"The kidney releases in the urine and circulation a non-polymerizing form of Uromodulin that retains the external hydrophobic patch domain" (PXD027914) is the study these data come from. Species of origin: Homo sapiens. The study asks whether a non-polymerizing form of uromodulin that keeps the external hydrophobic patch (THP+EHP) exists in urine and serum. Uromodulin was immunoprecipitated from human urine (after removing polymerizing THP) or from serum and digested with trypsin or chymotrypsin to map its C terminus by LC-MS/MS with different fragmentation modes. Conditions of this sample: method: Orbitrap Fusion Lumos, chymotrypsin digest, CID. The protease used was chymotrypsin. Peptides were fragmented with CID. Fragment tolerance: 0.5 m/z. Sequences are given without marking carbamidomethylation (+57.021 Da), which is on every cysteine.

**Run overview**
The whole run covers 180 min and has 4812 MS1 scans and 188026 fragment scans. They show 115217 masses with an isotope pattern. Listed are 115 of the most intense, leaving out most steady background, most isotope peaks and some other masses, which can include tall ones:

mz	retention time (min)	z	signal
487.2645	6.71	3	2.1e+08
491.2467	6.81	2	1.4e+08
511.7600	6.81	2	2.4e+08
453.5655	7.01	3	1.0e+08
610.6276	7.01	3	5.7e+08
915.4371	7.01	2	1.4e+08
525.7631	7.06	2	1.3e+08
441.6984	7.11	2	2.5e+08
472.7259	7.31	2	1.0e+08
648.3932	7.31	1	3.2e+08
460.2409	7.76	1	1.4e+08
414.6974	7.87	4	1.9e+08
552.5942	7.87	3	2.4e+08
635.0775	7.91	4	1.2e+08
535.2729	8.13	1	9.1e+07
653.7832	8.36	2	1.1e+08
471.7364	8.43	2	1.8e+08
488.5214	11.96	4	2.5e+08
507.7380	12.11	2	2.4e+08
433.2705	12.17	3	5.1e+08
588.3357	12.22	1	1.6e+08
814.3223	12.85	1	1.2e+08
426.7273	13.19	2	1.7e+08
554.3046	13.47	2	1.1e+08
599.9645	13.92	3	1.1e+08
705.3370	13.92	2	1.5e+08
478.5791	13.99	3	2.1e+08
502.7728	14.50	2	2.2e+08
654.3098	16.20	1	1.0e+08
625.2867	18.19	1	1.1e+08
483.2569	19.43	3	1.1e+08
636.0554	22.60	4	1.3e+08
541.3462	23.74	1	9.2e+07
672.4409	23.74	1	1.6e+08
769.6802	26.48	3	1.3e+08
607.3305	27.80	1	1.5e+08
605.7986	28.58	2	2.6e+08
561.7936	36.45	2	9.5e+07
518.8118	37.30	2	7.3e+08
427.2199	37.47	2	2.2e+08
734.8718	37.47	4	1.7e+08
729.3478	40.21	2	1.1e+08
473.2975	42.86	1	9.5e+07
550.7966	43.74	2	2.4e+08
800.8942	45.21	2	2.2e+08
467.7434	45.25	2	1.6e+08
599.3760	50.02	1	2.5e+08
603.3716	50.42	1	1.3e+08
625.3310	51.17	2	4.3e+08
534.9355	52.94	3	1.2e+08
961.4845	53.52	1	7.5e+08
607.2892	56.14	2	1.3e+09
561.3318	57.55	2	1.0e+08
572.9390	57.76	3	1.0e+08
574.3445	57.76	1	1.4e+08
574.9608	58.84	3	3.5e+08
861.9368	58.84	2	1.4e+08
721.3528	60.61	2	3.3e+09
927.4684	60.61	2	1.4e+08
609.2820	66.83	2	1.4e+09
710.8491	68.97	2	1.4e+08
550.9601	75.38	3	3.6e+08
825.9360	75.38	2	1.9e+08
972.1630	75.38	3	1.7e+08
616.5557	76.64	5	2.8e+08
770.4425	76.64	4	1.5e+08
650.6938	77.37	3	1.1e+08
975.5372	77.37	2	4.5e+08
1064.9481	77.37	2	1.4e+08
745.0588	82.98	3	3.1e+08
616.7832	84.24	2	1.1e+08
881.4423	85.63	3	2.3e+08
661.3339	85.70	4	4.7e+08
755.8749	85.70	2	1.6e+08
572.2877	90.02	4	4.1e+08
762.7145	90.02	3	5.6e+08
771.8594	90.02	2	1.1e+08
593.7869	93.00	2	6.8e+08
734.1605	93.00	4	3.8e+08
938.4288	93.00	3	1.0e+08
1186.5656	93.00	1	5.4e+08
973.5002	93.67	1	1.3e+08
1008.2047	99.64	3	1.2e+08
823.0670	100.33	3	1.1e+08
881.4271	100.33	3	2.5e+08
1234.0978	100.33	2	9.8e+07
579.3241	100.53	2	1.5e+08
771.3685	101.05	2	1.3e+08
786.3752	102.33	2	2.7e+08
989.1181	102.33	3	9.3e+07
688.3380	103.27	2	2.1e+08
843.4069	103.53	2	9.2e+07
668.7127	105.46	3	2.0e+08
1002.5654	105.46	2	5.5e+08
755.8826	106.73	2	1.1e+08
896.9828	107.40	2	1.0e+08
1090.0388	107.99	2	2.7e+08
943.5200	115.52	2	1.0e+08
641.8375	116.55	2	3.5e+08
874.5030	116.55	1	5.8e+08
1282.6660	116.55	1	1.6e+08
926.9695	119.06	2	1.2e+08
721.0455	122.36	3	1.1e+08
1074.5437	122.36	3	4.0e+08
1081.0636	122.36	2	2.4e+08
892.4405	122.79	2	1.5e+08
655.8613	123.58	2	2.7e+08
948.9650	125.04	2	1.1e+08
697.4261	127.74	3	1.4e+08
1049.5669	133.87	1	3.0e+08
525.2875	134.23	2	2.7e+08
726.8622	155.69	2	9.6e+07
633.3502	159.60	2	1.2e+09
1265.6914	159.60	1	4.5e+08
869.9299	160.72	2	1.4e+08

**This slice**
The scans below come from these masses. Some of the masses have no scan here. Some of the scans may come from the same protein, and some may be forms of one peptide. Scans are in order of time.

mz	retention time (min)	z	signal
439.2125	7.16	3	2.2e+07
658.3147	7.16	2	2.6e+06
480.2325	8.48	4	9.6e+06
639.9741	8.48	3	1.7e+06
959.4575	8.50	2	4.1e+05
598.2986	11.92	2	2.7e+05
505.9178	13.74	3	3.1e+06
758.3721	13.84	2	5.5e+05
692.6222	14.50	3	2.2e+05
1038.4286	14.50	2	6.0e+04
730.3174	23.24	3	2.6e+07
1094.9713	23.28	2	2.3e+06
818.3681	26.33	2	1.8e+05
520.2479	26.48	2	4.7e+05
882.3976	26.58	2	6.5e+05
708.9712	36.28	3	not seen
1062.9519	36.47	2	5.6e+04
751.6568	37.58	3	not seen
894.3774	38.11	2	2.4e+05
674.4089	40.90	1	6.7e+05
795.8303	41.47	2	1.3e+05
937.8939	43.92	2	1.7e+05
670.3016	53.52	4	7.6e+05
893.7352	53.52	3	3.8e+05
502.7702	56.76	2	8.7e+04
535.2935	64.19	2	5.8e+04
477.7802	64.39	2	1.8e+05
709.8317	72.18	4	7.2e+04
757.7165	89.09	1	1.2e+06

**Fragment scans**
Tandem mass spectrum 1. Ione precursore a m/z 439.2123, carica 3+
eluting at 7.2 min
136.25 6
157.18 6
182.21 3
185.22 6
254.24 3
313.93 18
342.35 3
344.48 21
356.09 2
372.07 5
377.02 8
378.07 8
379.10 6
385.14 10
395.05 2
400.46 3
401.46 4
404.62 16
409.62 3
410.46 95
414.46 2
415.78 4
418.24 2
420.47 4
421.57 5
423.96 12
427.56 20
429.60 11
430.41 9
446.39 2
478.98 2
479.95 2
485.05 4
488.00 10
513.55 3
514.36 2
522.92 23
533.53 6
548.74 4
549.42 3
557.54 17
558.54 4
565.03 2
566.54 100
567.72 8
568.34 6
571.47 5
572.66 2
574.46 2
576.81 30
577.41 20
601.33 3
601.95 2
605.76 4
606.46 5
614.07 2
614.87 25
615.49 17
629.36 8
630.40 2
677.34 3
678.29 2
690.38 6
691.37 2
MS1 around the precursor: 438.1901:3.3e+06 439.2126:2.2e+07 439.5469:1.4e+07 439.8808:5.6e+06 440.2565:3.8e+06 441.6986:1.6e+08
Proposed peptide: SPSFRDRKCY - high, 99%
Protein: CD5 antigen-like (CD5L, O43866)
Assignments:
  566.54 y8++
  410.46 y9+++
  614.87 y9++
  522.92 y7++
  313.93 y4++
  423.96 b7++
  488.00 b8++
  690.38 b6
  157.18 a2
  185.22 b2
  182.21 y1
  691.37 b6 iso1

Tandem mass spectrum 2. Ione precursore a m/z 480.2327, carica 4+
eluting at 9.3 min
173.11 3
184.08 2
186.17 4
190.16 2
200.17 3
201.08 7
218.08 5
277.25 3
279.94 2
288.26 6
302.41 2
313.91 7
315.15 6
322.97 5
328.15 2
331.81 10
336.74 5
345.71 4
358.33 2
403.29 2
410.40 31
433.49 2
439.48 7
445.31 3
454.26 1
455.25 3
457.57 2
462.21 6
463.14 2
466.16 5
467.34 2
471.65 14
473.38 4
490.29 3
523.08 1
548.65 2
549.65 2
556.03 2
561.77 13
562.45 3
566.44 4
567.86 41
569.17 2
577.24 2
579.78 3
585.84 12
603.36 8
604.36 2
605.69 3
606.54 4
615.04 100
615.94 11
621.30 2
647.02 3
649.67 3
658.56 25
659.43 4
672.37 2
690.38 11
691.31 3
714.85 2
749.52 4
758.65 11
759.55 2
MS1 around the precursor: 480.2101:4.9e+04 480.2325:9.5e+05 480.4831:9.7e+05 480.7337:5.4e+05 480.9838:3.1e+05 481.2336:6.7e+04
Against scan 1, this peptide measures about 602.29 Da heavier. Shared peaks include that scan's y8++, y9++ and y9+++.
Proposed peptide: GCGKSLSPSFRDRKCY - high, 99%
Protein: CD5 antigen-like (CD5L, O43866)
Assignments:
  615.04 y9++
  567.86 y14+++
  410.40 y9+++
  658.56 y10++
  561.77 y14-H2O+++
  690.38 b7
  758.65 y12++
  603.36 b6
  218.08 b2
  566.44 y8++
  647.02 b12++
  691.31 b7 iso1
  490.29 b5
  403.29 b4
  604.36 b6 iso1

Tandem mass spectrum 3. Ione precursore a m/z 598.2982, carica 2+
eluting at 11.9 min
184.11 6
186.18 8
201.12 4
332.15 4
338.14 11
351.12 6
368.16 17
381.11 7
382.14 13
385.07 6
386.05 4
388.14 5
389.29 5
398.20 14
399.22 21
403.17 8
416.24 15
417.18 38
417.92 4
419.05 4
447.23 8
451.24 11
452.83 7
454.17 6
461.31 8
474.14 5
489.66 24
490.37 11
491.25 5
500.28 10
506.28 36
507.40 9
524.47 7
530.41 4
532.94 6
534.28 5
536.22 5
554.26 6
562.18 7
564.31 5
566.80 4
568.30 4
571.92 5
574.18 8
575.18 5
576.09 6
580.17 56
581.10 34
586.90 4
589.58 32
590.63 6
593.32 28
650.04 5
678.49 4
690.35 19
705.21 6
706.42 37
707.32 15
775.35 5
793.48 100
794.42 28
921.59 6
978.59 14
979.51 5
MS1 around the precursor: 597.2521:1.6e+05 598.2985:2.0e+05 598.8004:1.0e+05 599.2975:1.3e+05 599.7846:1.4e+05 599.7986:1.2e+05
Proposed peptide: GCGKSLSPSFR - high, 99%
Protein: CD5 antigen-like (CD5L, O43866)
Assignments:
  793.48 y7
  706.42 y6
  506.28 y4
  589.58 p-H2O++
  593.32 y5
  794.42 y7 iso1
  489.66 y9++
  690.35 b7
  707.32 y6 iso1
  978.59 y9
  507.40 y4 iso1
  461.31 y8++
  403.17 b4
  921.59 y8
  979.51 y9 iso1
  775.35 y7-H2O

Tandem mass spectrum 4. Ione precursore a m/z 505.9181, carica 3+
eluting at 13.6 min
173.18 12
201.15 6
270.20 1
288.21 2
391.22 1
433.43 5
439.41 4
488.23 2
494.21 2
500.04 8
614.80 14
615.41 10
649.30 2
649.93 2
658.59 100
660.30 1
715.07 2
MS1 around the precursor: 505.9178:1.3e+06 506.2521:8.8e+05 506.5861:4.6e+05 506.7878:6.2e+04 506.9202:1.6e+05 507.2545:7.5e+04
Against scan 2, this peptide measures about 402.17 Da lighter. Recurring here: that scan's y9++ and y10++. Shifted by that mass: scan 2's b6 to 201.15 (b2 here), b7 to 288.21 (b3 here).
Proposed peptide: SLSPSFRDRKCY - fairly high, 90%
Protein: CD5 antigen-like (CD5L, O43866)
Assignments:
  658.59 y10++
  614.80 y9++
  173.18 a2
  500.04 p-H2O+++
  201.15 b2
  439.41 y10+++
  288.21 b3
  649.30 y10-H2O++

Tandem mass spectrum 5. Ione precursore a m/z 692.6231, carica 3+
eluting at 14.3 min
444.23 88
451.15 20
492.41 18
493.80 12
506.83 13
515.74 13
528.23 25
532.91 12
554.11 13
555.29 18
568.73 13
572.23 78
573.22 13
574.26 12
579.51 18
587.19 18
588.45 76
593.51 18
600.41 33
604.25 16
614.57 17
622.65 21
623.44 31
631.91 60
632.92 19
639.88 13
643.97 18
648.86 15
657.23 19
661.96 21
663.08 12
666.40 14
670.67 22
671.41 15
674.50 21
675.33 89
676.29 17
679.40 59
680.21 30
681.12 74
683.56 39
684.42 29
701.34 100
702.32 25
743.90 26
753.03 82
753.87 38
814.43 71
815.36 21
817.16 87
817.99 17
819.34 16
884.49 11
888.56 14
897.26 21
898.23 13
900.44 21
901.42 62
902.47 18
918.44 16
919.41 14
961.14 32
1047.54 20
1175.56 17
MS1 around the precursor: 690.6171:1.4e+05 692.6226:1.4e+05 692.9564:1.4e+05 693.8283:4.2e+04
Proposed peptide: DNVRCSGEEQSLEQCQH - high, 99%
Protein: CD5 antigen-like (CD5L, O43866)
Assignments:
  701.34 y5
  444.23 y3
  817.16 b14++
  753.03 b13++
  572.23 y4
  588.45 b10++
  814.43 y6
  901.42 y7
  631.91 b11++
  679.40 b12-H2O++
  961.14 b16++
  743.90 b13-H2O++
  702.32 y5 iso1
  897.26 b15++
  815.36 y6 iso1
  900.44 b8-H2O
  1047.54 b9
  902.47 y7 iso1
  555.29 y4-NH3
  1175.56 b10
  918.44 b8
  573.22 y4 iso1

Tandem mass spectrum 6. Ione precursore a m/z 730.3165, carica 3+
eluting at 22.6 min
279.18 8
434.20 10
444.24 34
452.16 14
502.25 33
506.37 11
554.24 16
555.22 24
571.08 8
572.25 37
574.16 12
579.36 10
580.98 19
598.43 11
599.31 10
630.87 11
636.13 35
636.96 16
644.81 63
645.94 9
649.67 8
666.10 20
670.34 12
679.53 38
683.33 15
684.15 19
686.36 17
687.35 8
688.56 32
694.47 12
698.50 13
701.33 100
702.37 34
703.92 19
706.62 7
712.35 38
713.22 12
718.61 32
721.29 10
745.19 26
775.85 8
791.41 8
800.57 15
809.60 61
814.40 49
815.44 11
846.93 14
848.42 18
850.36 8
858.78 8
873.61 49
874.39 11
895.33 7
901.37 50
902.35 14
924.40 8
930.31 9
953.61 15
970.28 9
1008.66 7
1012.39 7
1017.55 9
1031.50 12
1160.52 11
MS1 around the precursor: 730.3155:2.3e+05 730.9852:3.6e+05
Relative to scan 5, this peptide measures about 113.08 Da heavier. Shared peaks include that scan's y3, y4, y5, y6 and y7. Moved by the same mass, divided by the ion's charge: scan 5's b8 to 1031.50 (b9 here), b9 to 1160.52 (b10 here), b11++ to 688.56 (b12++ here), b13++ to 809.60 (b14++ here), b14++ to 873.61 (b15++ here).
Proposed peptide: LDNVRCSGEEQSLEQCQH - high, 99%
Protein: CD5 antigen-like (CD5L, O43866)
Assignments:
  701.33 y5
  809.60 b14++
  901.37 y7
  873.61 b15++
  814.40 y6
  679.53 b12-H2O++
  572.25 y4
  444.24 y3
  702.37 y5 iso1
  688.56 b12++
  745.19 b13++
  555.22 y4-NH3
  580.98 b10++
  554.24 y4-H2O
  800.57 b14-H2O++
  683.33 y5-H2O
  953.61 b16++
  902.35 y7 iso1
  1031.50 b9
  1160.52 b10
  598.43 b5
  815.44 y6 iso1
  1017.55 b17++
  1008.66 b17-H2O++
  1012.39 y8-NH3

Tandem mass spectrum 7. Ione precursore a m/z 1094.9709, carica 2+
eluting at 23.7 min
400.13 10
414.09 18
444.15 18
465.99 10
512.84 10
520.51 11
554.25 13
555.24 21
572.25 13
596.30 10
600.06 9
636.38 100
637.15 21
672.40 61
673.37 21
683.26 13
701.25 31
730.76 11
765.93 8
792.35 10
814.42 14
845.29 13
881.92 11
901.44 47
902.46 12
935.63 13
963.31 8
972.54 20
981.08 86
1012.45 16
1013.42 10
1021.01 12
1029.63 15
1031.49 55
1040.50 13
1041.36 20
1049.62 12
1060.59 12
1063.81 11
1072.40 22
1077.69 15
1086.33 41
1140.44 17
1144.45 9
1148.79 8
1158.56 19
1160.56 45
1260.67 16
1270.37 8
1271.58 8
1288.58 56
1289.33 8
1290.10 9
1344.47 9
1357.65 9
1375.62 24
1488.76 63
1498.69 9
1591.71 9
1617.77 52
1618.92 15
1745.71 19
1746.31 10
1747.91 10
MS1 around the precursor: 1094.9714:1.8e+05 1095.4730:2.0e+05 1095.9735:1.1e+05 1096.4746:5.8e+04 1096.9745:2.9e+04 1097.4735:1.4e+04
Same neutral mass as scan 6, at another charge. Shared peaks include that scan's b9, b10, y3, y4, y5, y6 and y7.
Proposed peptide: LDNVRCSGEEQSLEQCQH - high, 99%
Protein: CD5 antigen-like (CD5L, O43866)
Assignments:
  981.08 y16++
  1488.76 b13
  1288.58 b11
  1031.49 b9
  1617.77 b14
  901.44 y7
  1160.56 b10
  1086.33 p-H2O++
  701.25 y5
  1375.62 b12
  555.24 y4-NH3
  1158.56 y9
  1745.71 b15
  444.15 y3
  1012.45 y8-NH3
  1029.63 y17-H2O++ or y8
  1618.92 b14 iso1
  814.42 y6
  572.25 y4
  683.26 y5-H2O
  554.25 y4-H2O
  845.29 b7
  902.46 b8
  1013.42 y8-NH3 iso1
  1591.71 y13
  1344.47 y11
  1357.65 b12-H2O

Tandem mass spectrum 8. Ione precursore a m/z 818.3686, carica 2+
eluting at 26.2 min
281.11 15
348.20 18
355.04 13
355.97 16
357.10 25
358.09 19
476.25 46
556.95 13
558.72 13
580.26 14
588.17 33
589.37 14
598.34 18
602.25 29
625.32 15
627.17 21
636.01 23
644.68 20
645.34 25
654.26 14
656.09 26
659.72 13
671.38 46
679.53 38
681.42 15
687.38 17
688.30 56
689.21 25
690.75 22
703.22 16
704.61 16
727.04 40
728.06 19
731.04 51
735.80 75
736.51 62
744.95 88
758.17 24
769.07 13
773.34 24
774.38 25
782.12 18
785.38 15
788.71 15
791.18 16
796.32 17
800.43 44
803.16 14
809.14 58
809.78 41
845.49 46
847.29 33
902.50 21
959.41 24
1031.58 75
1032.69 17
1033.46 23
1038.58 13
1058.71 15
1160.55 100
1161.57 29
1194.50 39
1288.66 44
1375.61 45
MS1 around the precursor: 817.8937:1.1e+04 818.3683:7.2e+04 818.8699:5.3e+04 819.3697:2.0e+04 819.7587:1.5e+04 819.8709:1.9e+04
Compared with scan 7, this peptide measures about 553.20 Da lighter. The peaks in common include scan 7's b7, b8, b9, b10, b11 and b12. Shifted by that mass, divided by the ion's charge: that scan's y7 to 348.20 (y3 here), y11 to 791.18 (y7 here), y13 to 1038.58 (y9 here), y16++ to 704.61 (y12++ here).
Proposed peptide: LDNVRCSGEEQSLE - high, 99%
Protein: CD5 antigen-like (CD5L, O43866)
Assignments:
  1160.55 b10
  744.95 b13++
  1031.58 b9
  809.14 p-H2O++
  688.30 b12++
  476.25 y4
  845.49 b7
  1375.61 b12
  1288.66 b11
  1194.50 y10
  1161.57 b10 iso1
  774.38 y7-NH3
  773.34 y7-H2O
  758.17 b6
  902.50 b8
  598.34 b5
  348.20 y3
  1032.69 b9 iso1
  704.61 y12++
  791.18 y7
  580.26 b5-H2O
  1038.58 y9

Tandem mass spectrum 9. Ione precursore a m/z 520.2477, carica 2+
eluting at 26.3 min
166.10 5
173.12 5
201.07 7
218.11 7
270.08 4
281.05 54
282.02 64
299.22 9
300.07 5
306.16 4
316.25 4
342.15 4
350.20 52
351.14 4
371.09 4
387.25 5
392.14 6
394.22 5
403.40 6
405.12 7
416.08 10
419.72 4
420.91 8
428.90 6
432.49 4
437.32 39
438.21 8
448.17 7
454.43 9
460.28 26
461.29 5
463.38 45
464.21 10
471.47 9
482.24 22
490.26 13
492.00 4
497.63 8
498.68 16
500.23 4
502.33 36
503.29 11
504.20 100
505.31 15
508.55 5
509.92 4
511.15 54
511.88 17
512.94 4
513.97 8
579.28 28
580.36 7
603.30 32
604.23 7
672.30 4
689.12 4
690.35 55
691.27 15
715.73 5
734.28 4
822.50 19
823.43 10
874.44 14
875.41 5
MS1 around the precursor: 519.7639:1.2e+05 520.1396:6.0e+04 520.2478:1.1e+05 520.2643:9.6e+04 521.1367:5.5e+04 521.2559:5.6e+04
Relative to scan 3, this peptide measures about 156.10 Da lighter. Shared peaks include that scan's b7. Moved by the same mass: that scan's y4 to 350.20 (y3 here), y5 to 437.32 (y4 here), y9 to 822.50 (y8 here).
Proposed peptide: GCGKSLSPSF - high, 99%
Protein: CD5 antigen-like (CD5L, O43866)
Assignments:
  690.35 b7
  511.15 p-H2O++
  350.20 y3
  437.32 y4
  603.30 b6
  822.50 y8
  691.27 b7 iso1
  874.44 b9
  490.26 b5
  823.43 y8 iso1
  438.21 y4 iso1
  604.23 b6 iso1
  218.11 b2
  875.41 b9 iso1
  166.10 y1
  351.14 y3 iso1
  672.30 b7-H2O

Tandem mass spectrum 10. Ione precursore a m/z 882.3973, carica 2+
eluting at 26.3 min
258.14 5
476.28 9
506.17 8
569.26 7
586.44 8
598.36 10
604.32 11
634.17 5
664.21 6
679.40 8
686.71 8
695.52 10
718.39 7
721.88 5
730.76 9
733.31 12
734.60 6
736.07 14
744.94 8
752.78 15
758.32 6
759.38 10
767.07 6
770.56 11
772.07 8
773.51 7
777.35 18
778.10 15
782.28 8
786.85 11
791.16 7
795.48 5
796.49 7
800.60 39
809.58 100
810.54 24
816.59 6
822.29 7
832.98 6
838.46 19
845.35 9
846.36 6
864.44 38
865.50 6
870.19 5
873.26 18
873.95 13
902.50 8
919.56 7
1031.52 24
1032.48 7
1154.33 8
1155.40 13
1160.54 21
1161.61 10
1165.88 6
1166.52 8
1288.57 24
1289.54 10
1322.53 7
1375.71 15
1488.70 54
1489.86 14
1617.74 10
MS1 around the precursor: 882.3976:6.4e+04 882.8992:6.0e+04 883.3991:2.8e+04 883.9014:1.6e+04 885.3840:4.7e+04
Against scan 8, the neutral mass is about 128.06 Da heavier. Shared peaks include that scan's b5, b6, b8, b9, b10, b11, b12 and b13++. Shifted by that mass: that scan's y3 to 476.28 (y4 here), y4 to 604.32 (y5 here), y7 to 919.56 (y8 here), y9 to 1166.52 (y10 here), y10 to 1322.53 (y11 here).
Proposed peptide: LDNVRCSGEEQSLEQ - high, 99%
Protein: CD5 antigen-like (CD5L, O43866)
Assignments:
  809.58 b14++
  1488.70 b13
  800.60 b14-H2O++
  1288.57 b11
  1031.52 b9
  1160.54 b10
  873.26 p-H2O++
  1375.71 b12
  1489.86 b13 iso1
  733.31 y6
  604.32 y5
  759.38 y13-H2O++
  598.36 b5
  1289.54 b11 iso1
  1617.74 b14
  1161.61 b10 iso1
  845.35 b7 or y7-NH3
  476.28 y4
  744.94 b13++
  1166.52 y10
  902.50 b8
  1322.53 y11
  919.56 y8
  1032.48 b9 iso1
  758.32 b6
  258.14 y2-H2O

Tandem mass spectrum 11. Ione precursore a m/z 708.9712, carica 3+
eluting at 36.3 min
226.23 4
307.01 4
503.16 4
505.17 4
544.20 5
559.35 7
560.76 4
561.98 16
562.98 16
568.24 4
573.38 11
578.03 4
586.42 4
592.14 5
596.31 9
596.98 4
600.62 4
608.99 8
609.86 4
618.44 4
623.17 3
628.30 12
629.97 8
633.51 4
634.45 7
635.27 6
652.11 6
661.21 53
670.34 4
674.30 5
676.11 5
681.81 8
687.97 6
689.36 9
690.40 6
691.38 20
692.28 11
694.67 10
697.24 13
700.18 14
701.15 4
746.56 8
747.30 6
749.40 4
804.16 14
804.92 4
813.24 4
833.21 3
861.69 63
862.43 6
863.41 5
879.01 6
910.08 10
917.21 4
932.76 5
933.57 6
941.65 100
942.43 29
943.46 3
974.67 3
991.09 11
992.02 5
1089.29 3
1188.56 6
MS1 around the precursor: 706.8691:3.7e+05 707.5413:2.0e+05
Proposed peptide: GSVCDDNWGEKEDQVVCK - high, 99%
Protein: CD5 antigen-like (CD5L, O43866)
Assignments:
  941.65 y15++
  861.69 y14++
  661.21 y16+++
  804.16 y13++
  628.30 y15+++
  991.09 y16++
  910.08 b16++
  596.31 y10++
  689.36 y11++ or b12++
  746.56 y12++
  633.51 y5
  505.17 y4
  560.76 b10++
  307.01 y2

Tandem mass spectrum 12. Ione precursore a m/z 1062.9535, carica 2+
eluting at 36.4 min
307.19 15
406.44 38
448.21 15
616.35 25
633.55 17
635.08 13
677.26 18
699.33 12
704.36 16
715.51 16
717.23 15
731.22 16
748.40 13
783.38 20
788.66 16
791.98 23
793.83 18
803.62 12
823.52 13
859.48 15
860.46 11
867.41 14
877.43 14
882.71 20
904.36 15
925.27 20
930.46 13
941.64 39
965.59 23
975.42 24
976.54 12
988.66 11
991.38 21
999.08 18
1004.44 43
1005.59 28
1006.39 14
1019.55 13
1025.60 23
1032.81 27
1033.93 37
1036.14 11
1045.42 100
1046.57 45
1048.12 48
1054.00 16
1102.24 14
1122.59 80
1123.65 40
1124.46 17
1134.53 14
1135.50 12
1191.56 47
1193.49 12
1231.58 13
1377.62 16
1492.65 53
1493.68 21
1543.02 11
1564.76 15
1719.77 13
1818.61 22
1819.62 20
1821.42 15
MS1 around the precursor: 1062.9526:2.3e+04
Proposed peptide: GSVCDDNWGEKEDQVVCK - high, 99%
Protein: CD5 antigen-like (CD5L, O43866)
Assignments:
  1492.65 b13
  1191.56 y10
  941.64 y15++
  406.44 y3
  1005.59 y8
  616.35 y5-NH3 or b6-H2O
  1025.60 y17-H2O++
  991.38 b9
  1493.68 b13 iso1
  1054.00 p-H2O++
  1377.62 b12 or y11
  731.22 b7-NH3
  307.19 y2
  859.48 y7-H2O
  877.43 y7
  1006.39 y8 iso1
  1134.53 y9
  748.40 y6 or b7
  1719.77 b15
  1231.58 b11-NH3
  1135.50 y9 iso1

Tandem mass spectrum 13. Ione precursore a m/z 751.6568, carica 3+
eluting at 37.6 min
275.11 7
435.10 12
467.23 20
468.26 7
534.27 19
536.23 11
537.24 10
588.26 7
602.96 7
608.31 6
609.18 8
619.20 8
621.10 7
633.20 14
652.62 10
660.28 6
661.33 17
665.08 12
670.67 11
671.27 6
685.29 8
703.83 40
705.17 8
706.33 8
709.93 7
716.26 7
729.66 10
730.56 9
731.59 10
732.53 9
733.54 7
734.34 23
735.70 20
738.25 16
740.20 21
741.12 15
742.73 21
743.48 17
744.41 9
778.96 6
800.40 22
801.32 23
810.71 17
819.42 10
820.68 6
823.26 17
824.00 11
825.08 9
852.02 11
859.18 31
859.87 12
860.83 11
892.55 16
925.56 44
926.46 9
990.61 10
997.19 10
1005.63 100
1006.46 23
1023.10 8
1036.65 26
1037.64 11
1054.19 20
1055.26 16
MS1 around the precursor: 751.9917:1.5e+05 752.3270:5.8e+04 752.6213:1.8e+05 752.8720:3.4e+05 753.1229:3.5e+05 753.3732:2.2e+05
Against scan 11, the neutral mass is about 128.06 Da heavier. Moved by the same mass, divided by the ion's charge: scan 11's y2 to 435.10 (y3 here), y4 to 633.20 (y5 here), y10++ to 660.28 (y11++ here), y14++ to 925.56 (y15++ here), y16+++ to 703.83 (y17+++ here).
Proposed peptide: GSVCDDNWGEKEDQVVCKQ - high, 99%
Protein: CD5 antigen-like (CD5L, O43866)
Assignments:
  1005.63 y16++ or y8
  925.56 y15++
  703.83 y17+++
  1054.19 b18++
  534.27 y4
  743.48 y6-H2O
  810.71 y13++ or b14++
  633.20 y5
  435.10 y3
  744.41 y6-H2O iso1
  275.11 y2
  660.28 y11++

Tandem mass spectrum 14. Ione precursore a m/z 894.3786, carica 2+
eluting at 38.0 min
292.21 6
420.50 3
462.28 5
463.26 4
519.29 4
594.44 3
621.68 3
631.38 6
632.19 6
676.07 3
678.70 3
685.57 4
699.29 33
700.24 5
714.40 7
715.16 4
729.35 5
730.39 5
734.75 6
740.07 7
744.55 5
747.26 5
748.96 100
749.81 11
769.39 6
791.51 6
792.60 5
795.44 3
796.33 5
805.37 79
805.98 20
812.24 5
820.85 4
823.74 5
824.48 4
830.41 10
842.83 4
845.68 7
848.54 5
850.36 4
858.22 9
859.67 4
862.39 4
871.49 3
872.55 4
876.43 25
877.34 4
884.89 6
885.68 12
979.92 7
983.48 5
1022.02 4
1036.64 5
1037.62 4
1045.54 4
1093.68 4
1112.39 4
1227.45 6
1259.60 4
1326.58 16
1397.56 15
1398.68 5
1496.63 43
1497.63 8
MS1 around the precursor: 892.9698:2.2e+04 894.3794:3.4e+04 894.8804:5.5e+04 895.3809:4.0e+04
Proposed peptide: GFHDCTHQEDVAVIC - high, 99%
Protein: CD5 antigen-like (CD5L, O43866)
Assignments:
  748.96 b13++
  805.37 y7
  1496.63 b13
  699.29 b12++
  1326.58 b11
  1397.56 b12
  885.68 p-H2O++
  1497.63 b13 iso1
  292.21 y2
  1227.45 b10
  462.28 y4
  983.48 b8
  1398.68 b12 iso1
  1112.39 b9

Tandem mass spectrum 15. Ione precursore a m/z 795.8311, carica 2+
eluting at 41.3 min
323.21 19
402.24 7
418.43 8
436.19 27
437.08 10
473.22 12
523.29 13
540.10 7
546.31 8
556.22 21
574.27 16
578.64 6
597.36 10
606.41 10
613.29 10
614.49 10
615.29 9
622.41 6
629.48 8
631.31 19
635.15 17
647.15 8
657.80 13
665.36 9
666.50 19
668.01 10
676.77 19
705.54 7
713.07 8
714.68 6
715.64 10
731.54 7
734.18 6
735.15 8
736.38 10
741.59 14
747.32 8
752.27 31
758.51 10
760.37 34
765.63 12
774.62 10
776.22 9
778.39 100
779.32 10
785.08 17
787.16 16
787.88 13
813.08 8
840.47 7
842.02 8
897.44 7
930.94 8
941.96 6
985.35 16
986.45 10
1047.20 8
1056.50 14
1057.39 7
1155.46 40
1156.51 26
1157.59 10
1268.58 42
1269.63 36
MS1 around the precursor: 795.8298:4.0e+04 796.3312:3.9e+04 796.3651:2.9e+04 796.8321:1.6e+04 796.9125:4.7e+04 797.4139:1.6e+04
Proposed peptide: DCTHQEDVAVICSG - high, 99%
Protein: CD5 antigen-like (CD5L, O43866)
Assignments:
  1268.58 b11
  1155.46 b10
  1269.63 b11 iso1
  436.19 y4
  1156.51 b10 iso1
  323.21 y3
  985.35 b8
  1056.50 b9
  986.45 b8 iso1
  606.41 y6
  758.51 b13++
  437.08 y4 iso1
  1057.39 b9 iso1

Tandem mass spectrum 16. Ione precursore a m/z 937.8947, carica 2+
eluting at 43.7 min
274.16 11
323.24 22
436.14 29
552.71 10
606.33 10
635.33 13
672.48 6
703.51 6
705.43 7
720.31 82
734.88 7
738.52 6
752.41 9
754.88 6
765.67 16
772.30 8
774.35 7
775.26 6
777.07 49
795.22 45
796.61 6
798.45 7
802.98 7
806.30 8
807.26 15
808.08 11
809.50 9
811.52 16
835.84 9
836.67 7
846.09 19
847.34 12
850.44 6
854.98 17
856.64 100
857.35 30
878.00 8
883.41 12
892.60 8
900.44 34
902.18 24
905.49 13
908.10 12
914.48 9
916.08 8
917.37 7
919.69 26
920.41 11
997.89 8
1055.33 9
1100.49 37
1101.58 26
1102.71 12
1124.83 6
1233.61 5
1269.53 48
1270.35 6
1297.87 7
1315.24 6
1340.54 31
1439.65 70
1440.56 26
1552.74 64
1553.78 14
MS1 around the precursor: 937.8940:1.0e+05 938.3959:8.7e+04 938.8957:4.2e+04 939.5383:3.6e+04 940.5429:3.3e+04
Against scan 15, this peptide measures about 284.13 Da heavier. Recurring here: scan 15's y3, y4 and y6. Shifted by that mass, divided by the ion's charge: scan 15's b8 to 1269.53 (b10 here), b9 to 1340.54 (b11 here), b10 to 1439.65 (b12 here), b11 to 1552.74 (b13 here), b13++ to 900.44 (b15++ here).
Proposed peptide: FHDCTHQEDVAVICSG - high, 99%
Protein: CD5 antigen-like (CD5L, O43866)
Assignments:
  720.31 b12++
  1439.65 b12
  1552.74 b13
  777.07 b13++
  1269.53 b10
  900.44 b15++
  1340.54 b11
  436.14 y4
  1440.56 b12 iso1
  323.24 y3
  1553.78 b13 iso1
  635.33 b10++
  606.33 y6
  1055.33 b8
  705.43 y7
  798.45 b6
  738.52 y13++
  1270.35 b10 iso1

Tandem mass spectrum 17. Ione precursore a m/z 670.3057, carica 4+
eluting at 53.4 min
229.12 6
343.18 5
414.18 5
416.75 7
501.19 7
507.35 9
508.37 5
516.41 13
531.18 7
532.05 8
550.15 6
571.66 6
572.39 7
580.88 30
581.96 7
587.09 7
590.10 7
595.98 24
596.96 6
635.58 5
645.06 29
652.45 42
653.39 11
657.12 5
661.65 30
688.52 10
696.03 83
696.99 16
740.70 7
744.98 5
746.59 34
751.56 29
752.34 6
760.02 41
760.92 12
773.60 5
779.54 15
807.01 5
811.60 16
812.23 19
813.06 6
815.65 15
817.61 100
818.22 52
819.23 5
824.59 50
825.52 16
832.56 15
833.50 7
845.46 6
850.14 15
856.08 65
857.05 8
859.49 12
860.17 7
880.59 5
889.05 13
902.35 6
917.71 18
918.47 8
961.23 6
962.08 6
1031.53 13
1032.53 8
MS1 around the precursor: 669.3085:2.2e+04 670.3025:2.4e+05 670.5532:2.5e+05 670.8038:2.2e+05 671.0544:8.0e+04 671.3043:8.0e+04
Compared with scan 6, this peptide measures about 489.27 Da heavier. Recurring here: scan 6's b9, b10++, b12++ and b13++.
Proposed peptide: LDNVRCSGEEQSLEQCQHRFW - fairly high, 90%
Protein: CD5 antigen-like (CD5L, O43866)
Assignments:
  817.61 y19+++
  696.03 y10++
  856.08 y20+++
  824.59 y12++
  652.45 y9++
  760.02 y11++
  746.59 y17+++
  580.88 b10++
  645.06 b11++
  595.98 y8++
  917.71 y14++
  779.54 y18+++
  516.41 b9++
  1031.53 b9
  889.05 y13++
  688.52 b12++
  507.35 y11+++ or b9-H2O++
  1032.53 b9 iso1
  229.12 b2
  845.46 b7
  902.35 b8
  343.18 b3
  744.98 b13++

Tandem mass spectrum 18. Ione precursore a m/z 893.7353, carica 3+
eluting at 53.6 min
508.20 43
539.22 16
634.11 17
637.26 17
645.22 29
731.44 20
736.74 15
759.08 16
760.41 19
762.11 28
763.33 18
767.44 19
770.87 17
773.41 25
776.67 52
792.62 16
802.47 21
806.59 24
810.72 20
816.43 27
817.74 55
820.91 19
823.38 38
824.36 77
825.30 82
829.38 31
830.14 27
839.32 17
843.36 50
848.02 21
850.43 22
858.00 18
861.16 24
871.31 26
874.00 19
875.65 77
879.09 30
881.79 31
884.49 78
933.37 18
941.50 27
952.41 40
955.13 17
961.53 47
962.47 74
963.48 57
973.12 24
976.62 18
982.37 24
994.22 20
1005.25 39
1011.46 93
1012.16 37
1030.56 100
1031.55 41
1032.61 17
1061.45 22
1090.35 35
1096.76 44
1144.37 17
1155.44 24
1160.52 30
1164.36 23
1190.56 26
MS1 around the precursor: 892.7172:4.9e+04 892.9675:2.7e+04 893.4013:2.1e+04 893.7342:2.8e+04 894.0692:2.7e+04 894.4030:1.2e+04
Proposed peptide: LDNVRCSGEEQSLEQCQHRFW with an M+1 precursor - fairly high, 90%
Protein: CD5 antigen-like (CD5L, O43866)
Assignments:
  824.36 y12++
  817.74 y19+++
  776.67 b19+++
  508.20 y3
  1160.52 b10
  645.22 y4
  1190.56 y8
  773.41 y5
  1164.36 b19++
  1061.45 y7
  933.37 y6

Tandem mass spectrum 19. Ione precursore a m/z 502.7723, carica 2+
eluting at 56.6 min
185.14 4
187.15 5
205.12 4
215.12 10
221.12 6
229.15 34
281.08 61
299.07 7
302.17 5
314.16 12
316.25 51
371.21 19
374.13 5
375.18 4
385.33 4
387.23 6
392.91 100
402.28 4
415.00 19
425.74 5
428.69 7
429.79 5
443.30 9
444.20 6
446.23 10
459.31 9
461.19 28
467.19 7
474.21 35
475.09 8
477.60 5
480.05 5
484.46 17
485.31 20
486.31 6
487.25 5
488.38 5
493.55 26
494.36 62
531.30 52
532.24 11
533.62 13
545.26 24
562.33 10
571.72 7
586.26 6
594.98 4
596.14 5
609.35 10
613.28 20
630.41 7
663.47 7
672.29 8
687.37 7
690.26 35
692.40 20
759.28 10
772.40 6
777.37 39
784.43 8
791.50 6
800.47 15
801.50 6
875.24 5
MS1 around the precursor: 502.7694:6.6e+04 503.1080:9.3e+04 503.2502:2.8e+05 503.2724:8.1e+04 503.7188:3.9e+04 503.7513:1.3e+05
Proposed peptide: YGPGVGRIW - high, 99%
Protein: CD5 antigen-like (CD5L, O43866)
Assignments:
  392.91 y7++
  531.30 y4
  474.21 b5 or y3
  613.28 y5-NH3
  800.47 b8
  532.24 y4 iso1
  446.23 a5
  784.43 y7
  630.41 y5
  801.50 b8 iso1
  772.40 a8
  221.12 b2
  187.15 y1-H2O
  375.18 b4
  205.12 y1

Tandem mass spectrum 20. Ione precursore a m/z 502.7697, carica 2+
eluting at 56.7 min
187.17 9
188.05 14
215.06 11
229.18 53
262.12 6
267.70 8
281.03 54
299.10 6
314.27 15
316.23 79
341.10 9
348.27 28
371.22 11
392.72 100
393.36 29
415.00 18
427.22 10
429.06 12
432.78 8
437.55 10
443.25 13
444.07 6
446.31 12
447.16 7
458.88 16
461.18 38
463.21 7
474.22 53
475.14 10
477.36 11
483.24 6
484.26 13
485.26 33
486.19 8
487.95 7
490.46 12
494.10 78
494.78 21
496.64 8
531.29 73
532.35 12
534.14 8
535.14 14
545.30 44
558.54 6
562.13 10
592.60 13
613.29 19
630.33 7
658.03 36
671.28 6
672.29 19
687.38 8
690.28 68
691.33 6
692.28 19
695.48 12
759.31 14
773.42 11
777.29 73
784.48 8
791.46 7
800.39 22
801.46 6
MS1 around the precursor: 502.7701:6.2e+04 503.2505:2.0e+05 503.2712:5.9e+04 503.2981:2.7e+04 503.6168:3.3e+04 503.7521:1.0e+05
The same precursor as scan 19 and at about the same time. Recurring here: that scan's b8, y4, y5, y7 and y7++.
Proposed peptide: YGPGVGRIW - high, 99%
Protein: CD5 antigen-like (CD5L, O43866)
Assignments:
  392.72 y7++
  494.10 p-H2O++
  531.29 y4
  474.22 y3 or b5
  800.39 b8
  613.29 y5-NH3
  532.35 y4 iso1
  784.48 y7
  630.33 y5
  801.46 b8 iso1

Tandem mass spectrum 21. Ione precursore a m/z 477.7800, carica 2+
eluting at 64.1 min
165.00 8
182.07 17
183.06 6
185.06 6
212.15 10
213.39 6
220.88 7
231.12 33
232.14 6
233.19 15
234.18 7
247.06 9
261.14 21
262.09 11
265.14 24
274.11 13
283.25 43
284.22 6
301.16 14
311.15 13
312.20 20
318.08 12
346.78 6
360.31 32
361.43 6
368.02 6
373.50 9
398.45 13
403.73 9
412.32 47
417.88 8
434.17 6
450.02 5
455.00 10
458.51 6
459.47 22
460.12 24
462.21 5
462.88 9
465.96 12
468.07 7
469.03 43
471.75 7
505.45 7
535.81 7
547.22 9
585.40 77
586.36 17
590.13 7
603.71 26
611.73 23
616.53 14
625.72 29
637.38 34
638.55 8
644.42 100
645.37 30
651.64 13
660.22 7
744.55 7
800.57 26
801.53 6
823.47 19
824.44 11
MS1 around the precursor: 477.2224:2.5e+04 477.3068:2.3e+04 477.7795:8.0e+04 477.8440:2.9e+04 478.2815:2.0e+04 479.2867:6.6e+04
Proposed peptide: GPGVGRIWL - high, 99%
Protein: CD5 antigen-like (CD5L, O43866)
Assignments:
  644.42 y5
  412.32 b8++
  469.03 p-H2O++
  637.38 b7
  645.37 y5 iso1
  800.57 y7
  823.47 b8
  311.15 b4
  318.08 y2
  824.44 b8 iso1
  212.15 b3
  638.55 b7 iso1
  801.53 y7 iso1
  368.02 b5

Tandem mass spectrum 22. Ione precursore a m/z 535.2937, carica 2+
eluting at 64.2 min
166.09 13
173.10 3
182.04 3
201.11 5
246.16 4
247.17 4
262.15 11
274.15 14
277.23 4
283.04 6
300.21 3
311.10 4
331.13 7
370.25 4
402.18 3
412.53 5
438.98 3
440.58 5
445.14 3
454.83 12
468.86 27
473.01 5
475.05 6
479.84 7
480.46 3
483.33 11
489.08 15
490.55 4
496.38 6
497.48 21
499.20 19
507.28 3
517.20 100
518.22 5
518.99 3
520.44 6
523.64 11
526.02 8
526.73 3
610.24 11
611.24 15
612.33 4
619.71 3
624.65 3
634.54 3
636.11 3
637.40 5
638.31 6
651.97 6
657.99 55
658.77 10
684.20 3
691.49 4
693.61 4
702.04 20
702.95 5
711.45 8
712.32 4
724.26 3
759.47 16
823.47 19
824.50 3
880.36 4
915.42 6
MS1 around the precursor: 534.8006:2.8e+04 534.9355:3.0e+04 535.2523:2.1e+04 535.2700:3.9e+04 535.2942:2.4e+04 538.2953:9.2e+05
Relative to scan 21, the neutral mass is about 115.03 Da heavier. The peaks in common include scan 21's b4, b7 and b8. Shifted by that mass: that scan's y5 to 759.47 (y6 here), y7 to 915.42 (y8 here).
Proposed peptide: GPGVGRIWLD - high, 99%
Protein: CD5 antigen-like (CD5L, O43866)
Assignments:
  468.86 b9++
  823.47 b8
  759.47 y6
  526.02 p-H2O++
  915.42 y8
  637.40 b7
  247.17 y2
  311.10 b4
  824.50 b8 iso1
  507.28 b6-NH3

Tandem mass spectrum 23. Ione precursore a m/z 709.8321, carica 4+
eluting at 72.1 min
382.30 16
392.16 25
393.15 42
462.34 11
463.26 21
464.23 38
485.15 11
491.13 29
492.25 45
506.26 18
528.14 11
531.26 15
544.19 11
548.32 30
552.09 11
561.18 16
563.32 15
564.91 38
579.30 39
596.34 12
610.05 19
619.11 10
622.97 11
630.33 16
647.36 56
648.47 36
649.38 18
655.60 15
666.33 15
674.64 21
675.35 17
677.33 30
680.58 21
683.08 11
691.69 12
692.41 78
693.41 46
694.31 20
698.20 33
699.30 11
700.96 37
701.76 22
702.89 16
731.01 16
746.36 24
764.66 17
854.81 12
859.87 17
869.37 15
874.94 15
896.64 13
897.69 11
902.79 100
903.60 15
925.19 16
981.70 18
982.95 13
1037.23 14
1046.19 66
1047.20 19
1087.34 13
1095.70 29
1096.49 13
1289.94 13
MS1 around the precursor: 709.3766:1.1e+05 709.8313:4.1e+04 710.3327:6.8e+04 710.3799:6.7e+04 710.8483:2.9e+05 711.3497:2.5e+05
Proposed peptide: KGVWGSVCDDNWGEKEDQVVCKQL - fairly high, 90%
Protein: CD5 antigen-like (CD5L, O43866)
Assignments:
  902.79 b23+++
  1046.19 b18++
  647.36 y5
  548.32 y4
  1095.70 b19++
  746.36 y6
  610.05 b11++
  859.87 b15++ or b22+++
  630.33 y5-NH3
  531.26 y4-NH3
  528.14 b5

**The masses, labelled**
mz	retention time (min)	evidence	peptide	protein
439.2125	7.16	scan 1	SPSFRDRKCY	CD5L
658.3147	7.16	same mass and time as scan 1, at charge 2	SPSFRDRKCY	CD5L
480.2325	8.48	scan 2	GCGKSLSPSFRDRKCY	CD5L
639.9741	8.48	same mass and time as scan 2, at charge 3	GCGKSLSPSFRDRKCY	CD5L
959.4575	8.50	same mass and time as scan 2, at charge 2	GCGKSLSPSFRDRKCY	CD5L
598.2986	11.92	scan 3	GCGKSLSPSFR	CD5L
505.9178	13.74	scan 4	SLSPSFRDRKCY	CD5L
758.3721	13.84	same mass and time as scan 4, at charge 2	SLSPSFRDRKCY	CD5L
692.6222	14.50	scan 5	DNVRCSGEEQSLEQCQH	CD5L
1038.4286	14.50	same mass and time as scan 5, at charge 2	DNVRCSGEEQSLEQCQH	CD5L
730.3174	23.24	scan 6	LDNVRCSGEEQSLEQCQH	CD5L
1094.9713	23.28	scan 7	LDNVRCSGEEQSLEQCQH	CD5L
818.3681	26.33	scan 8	LDNVRCSGEEQSLE	CD5L
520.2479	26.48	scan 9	GCGKSLSPSF	CD5L
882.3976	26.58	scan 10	LDNVRCSGEEQSLEQ	CD5L
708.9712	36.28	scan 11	GSVCDDNWGEKEDQVVCK	CD5L
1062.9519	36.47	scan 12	GSVCDDNWGEKEDQVVCK	CD5L
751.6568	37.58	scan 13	GSVCDDNWGEKEDQVVCKQ	CD5L
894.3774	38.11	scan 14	GFHDCTHQEDVAVIC	CD5L
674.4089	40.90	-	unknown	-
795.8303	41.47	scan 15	DCTHQEDVAVICSG	CD5L
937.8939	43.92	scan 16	FHDCTHQEDVAVICSG	CD5L
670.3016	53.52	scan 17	LDNVRCSGEEQSLEQCQHRFW	CD5L
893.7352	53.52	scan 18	LDNVRCSGEEQSLEQCQHRFW with an M+1 precursor	CD5L
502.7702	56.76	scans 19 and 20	YGPGVGRIW	CD5L
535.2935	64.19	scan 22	GPGVGRIWLD	CD5L
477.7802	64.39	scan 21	GPGVGRIWL	CD5L
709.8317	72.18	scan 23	KGVWGSVCDDNWGEKEDQVVCKQL	CD5L
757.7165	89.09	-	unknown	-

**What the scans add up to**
- Scans 1, 2, 3, 4, 5, 6, 7, 8, 9, 10, 11, 12, 13, 14, 15, 16, 17, 18, 19, 20, 21, 22 and 23: 19 peptides of CD5 antigen-like (CD5L, O43866). These scans cover residues 262-347 of its 347 residues.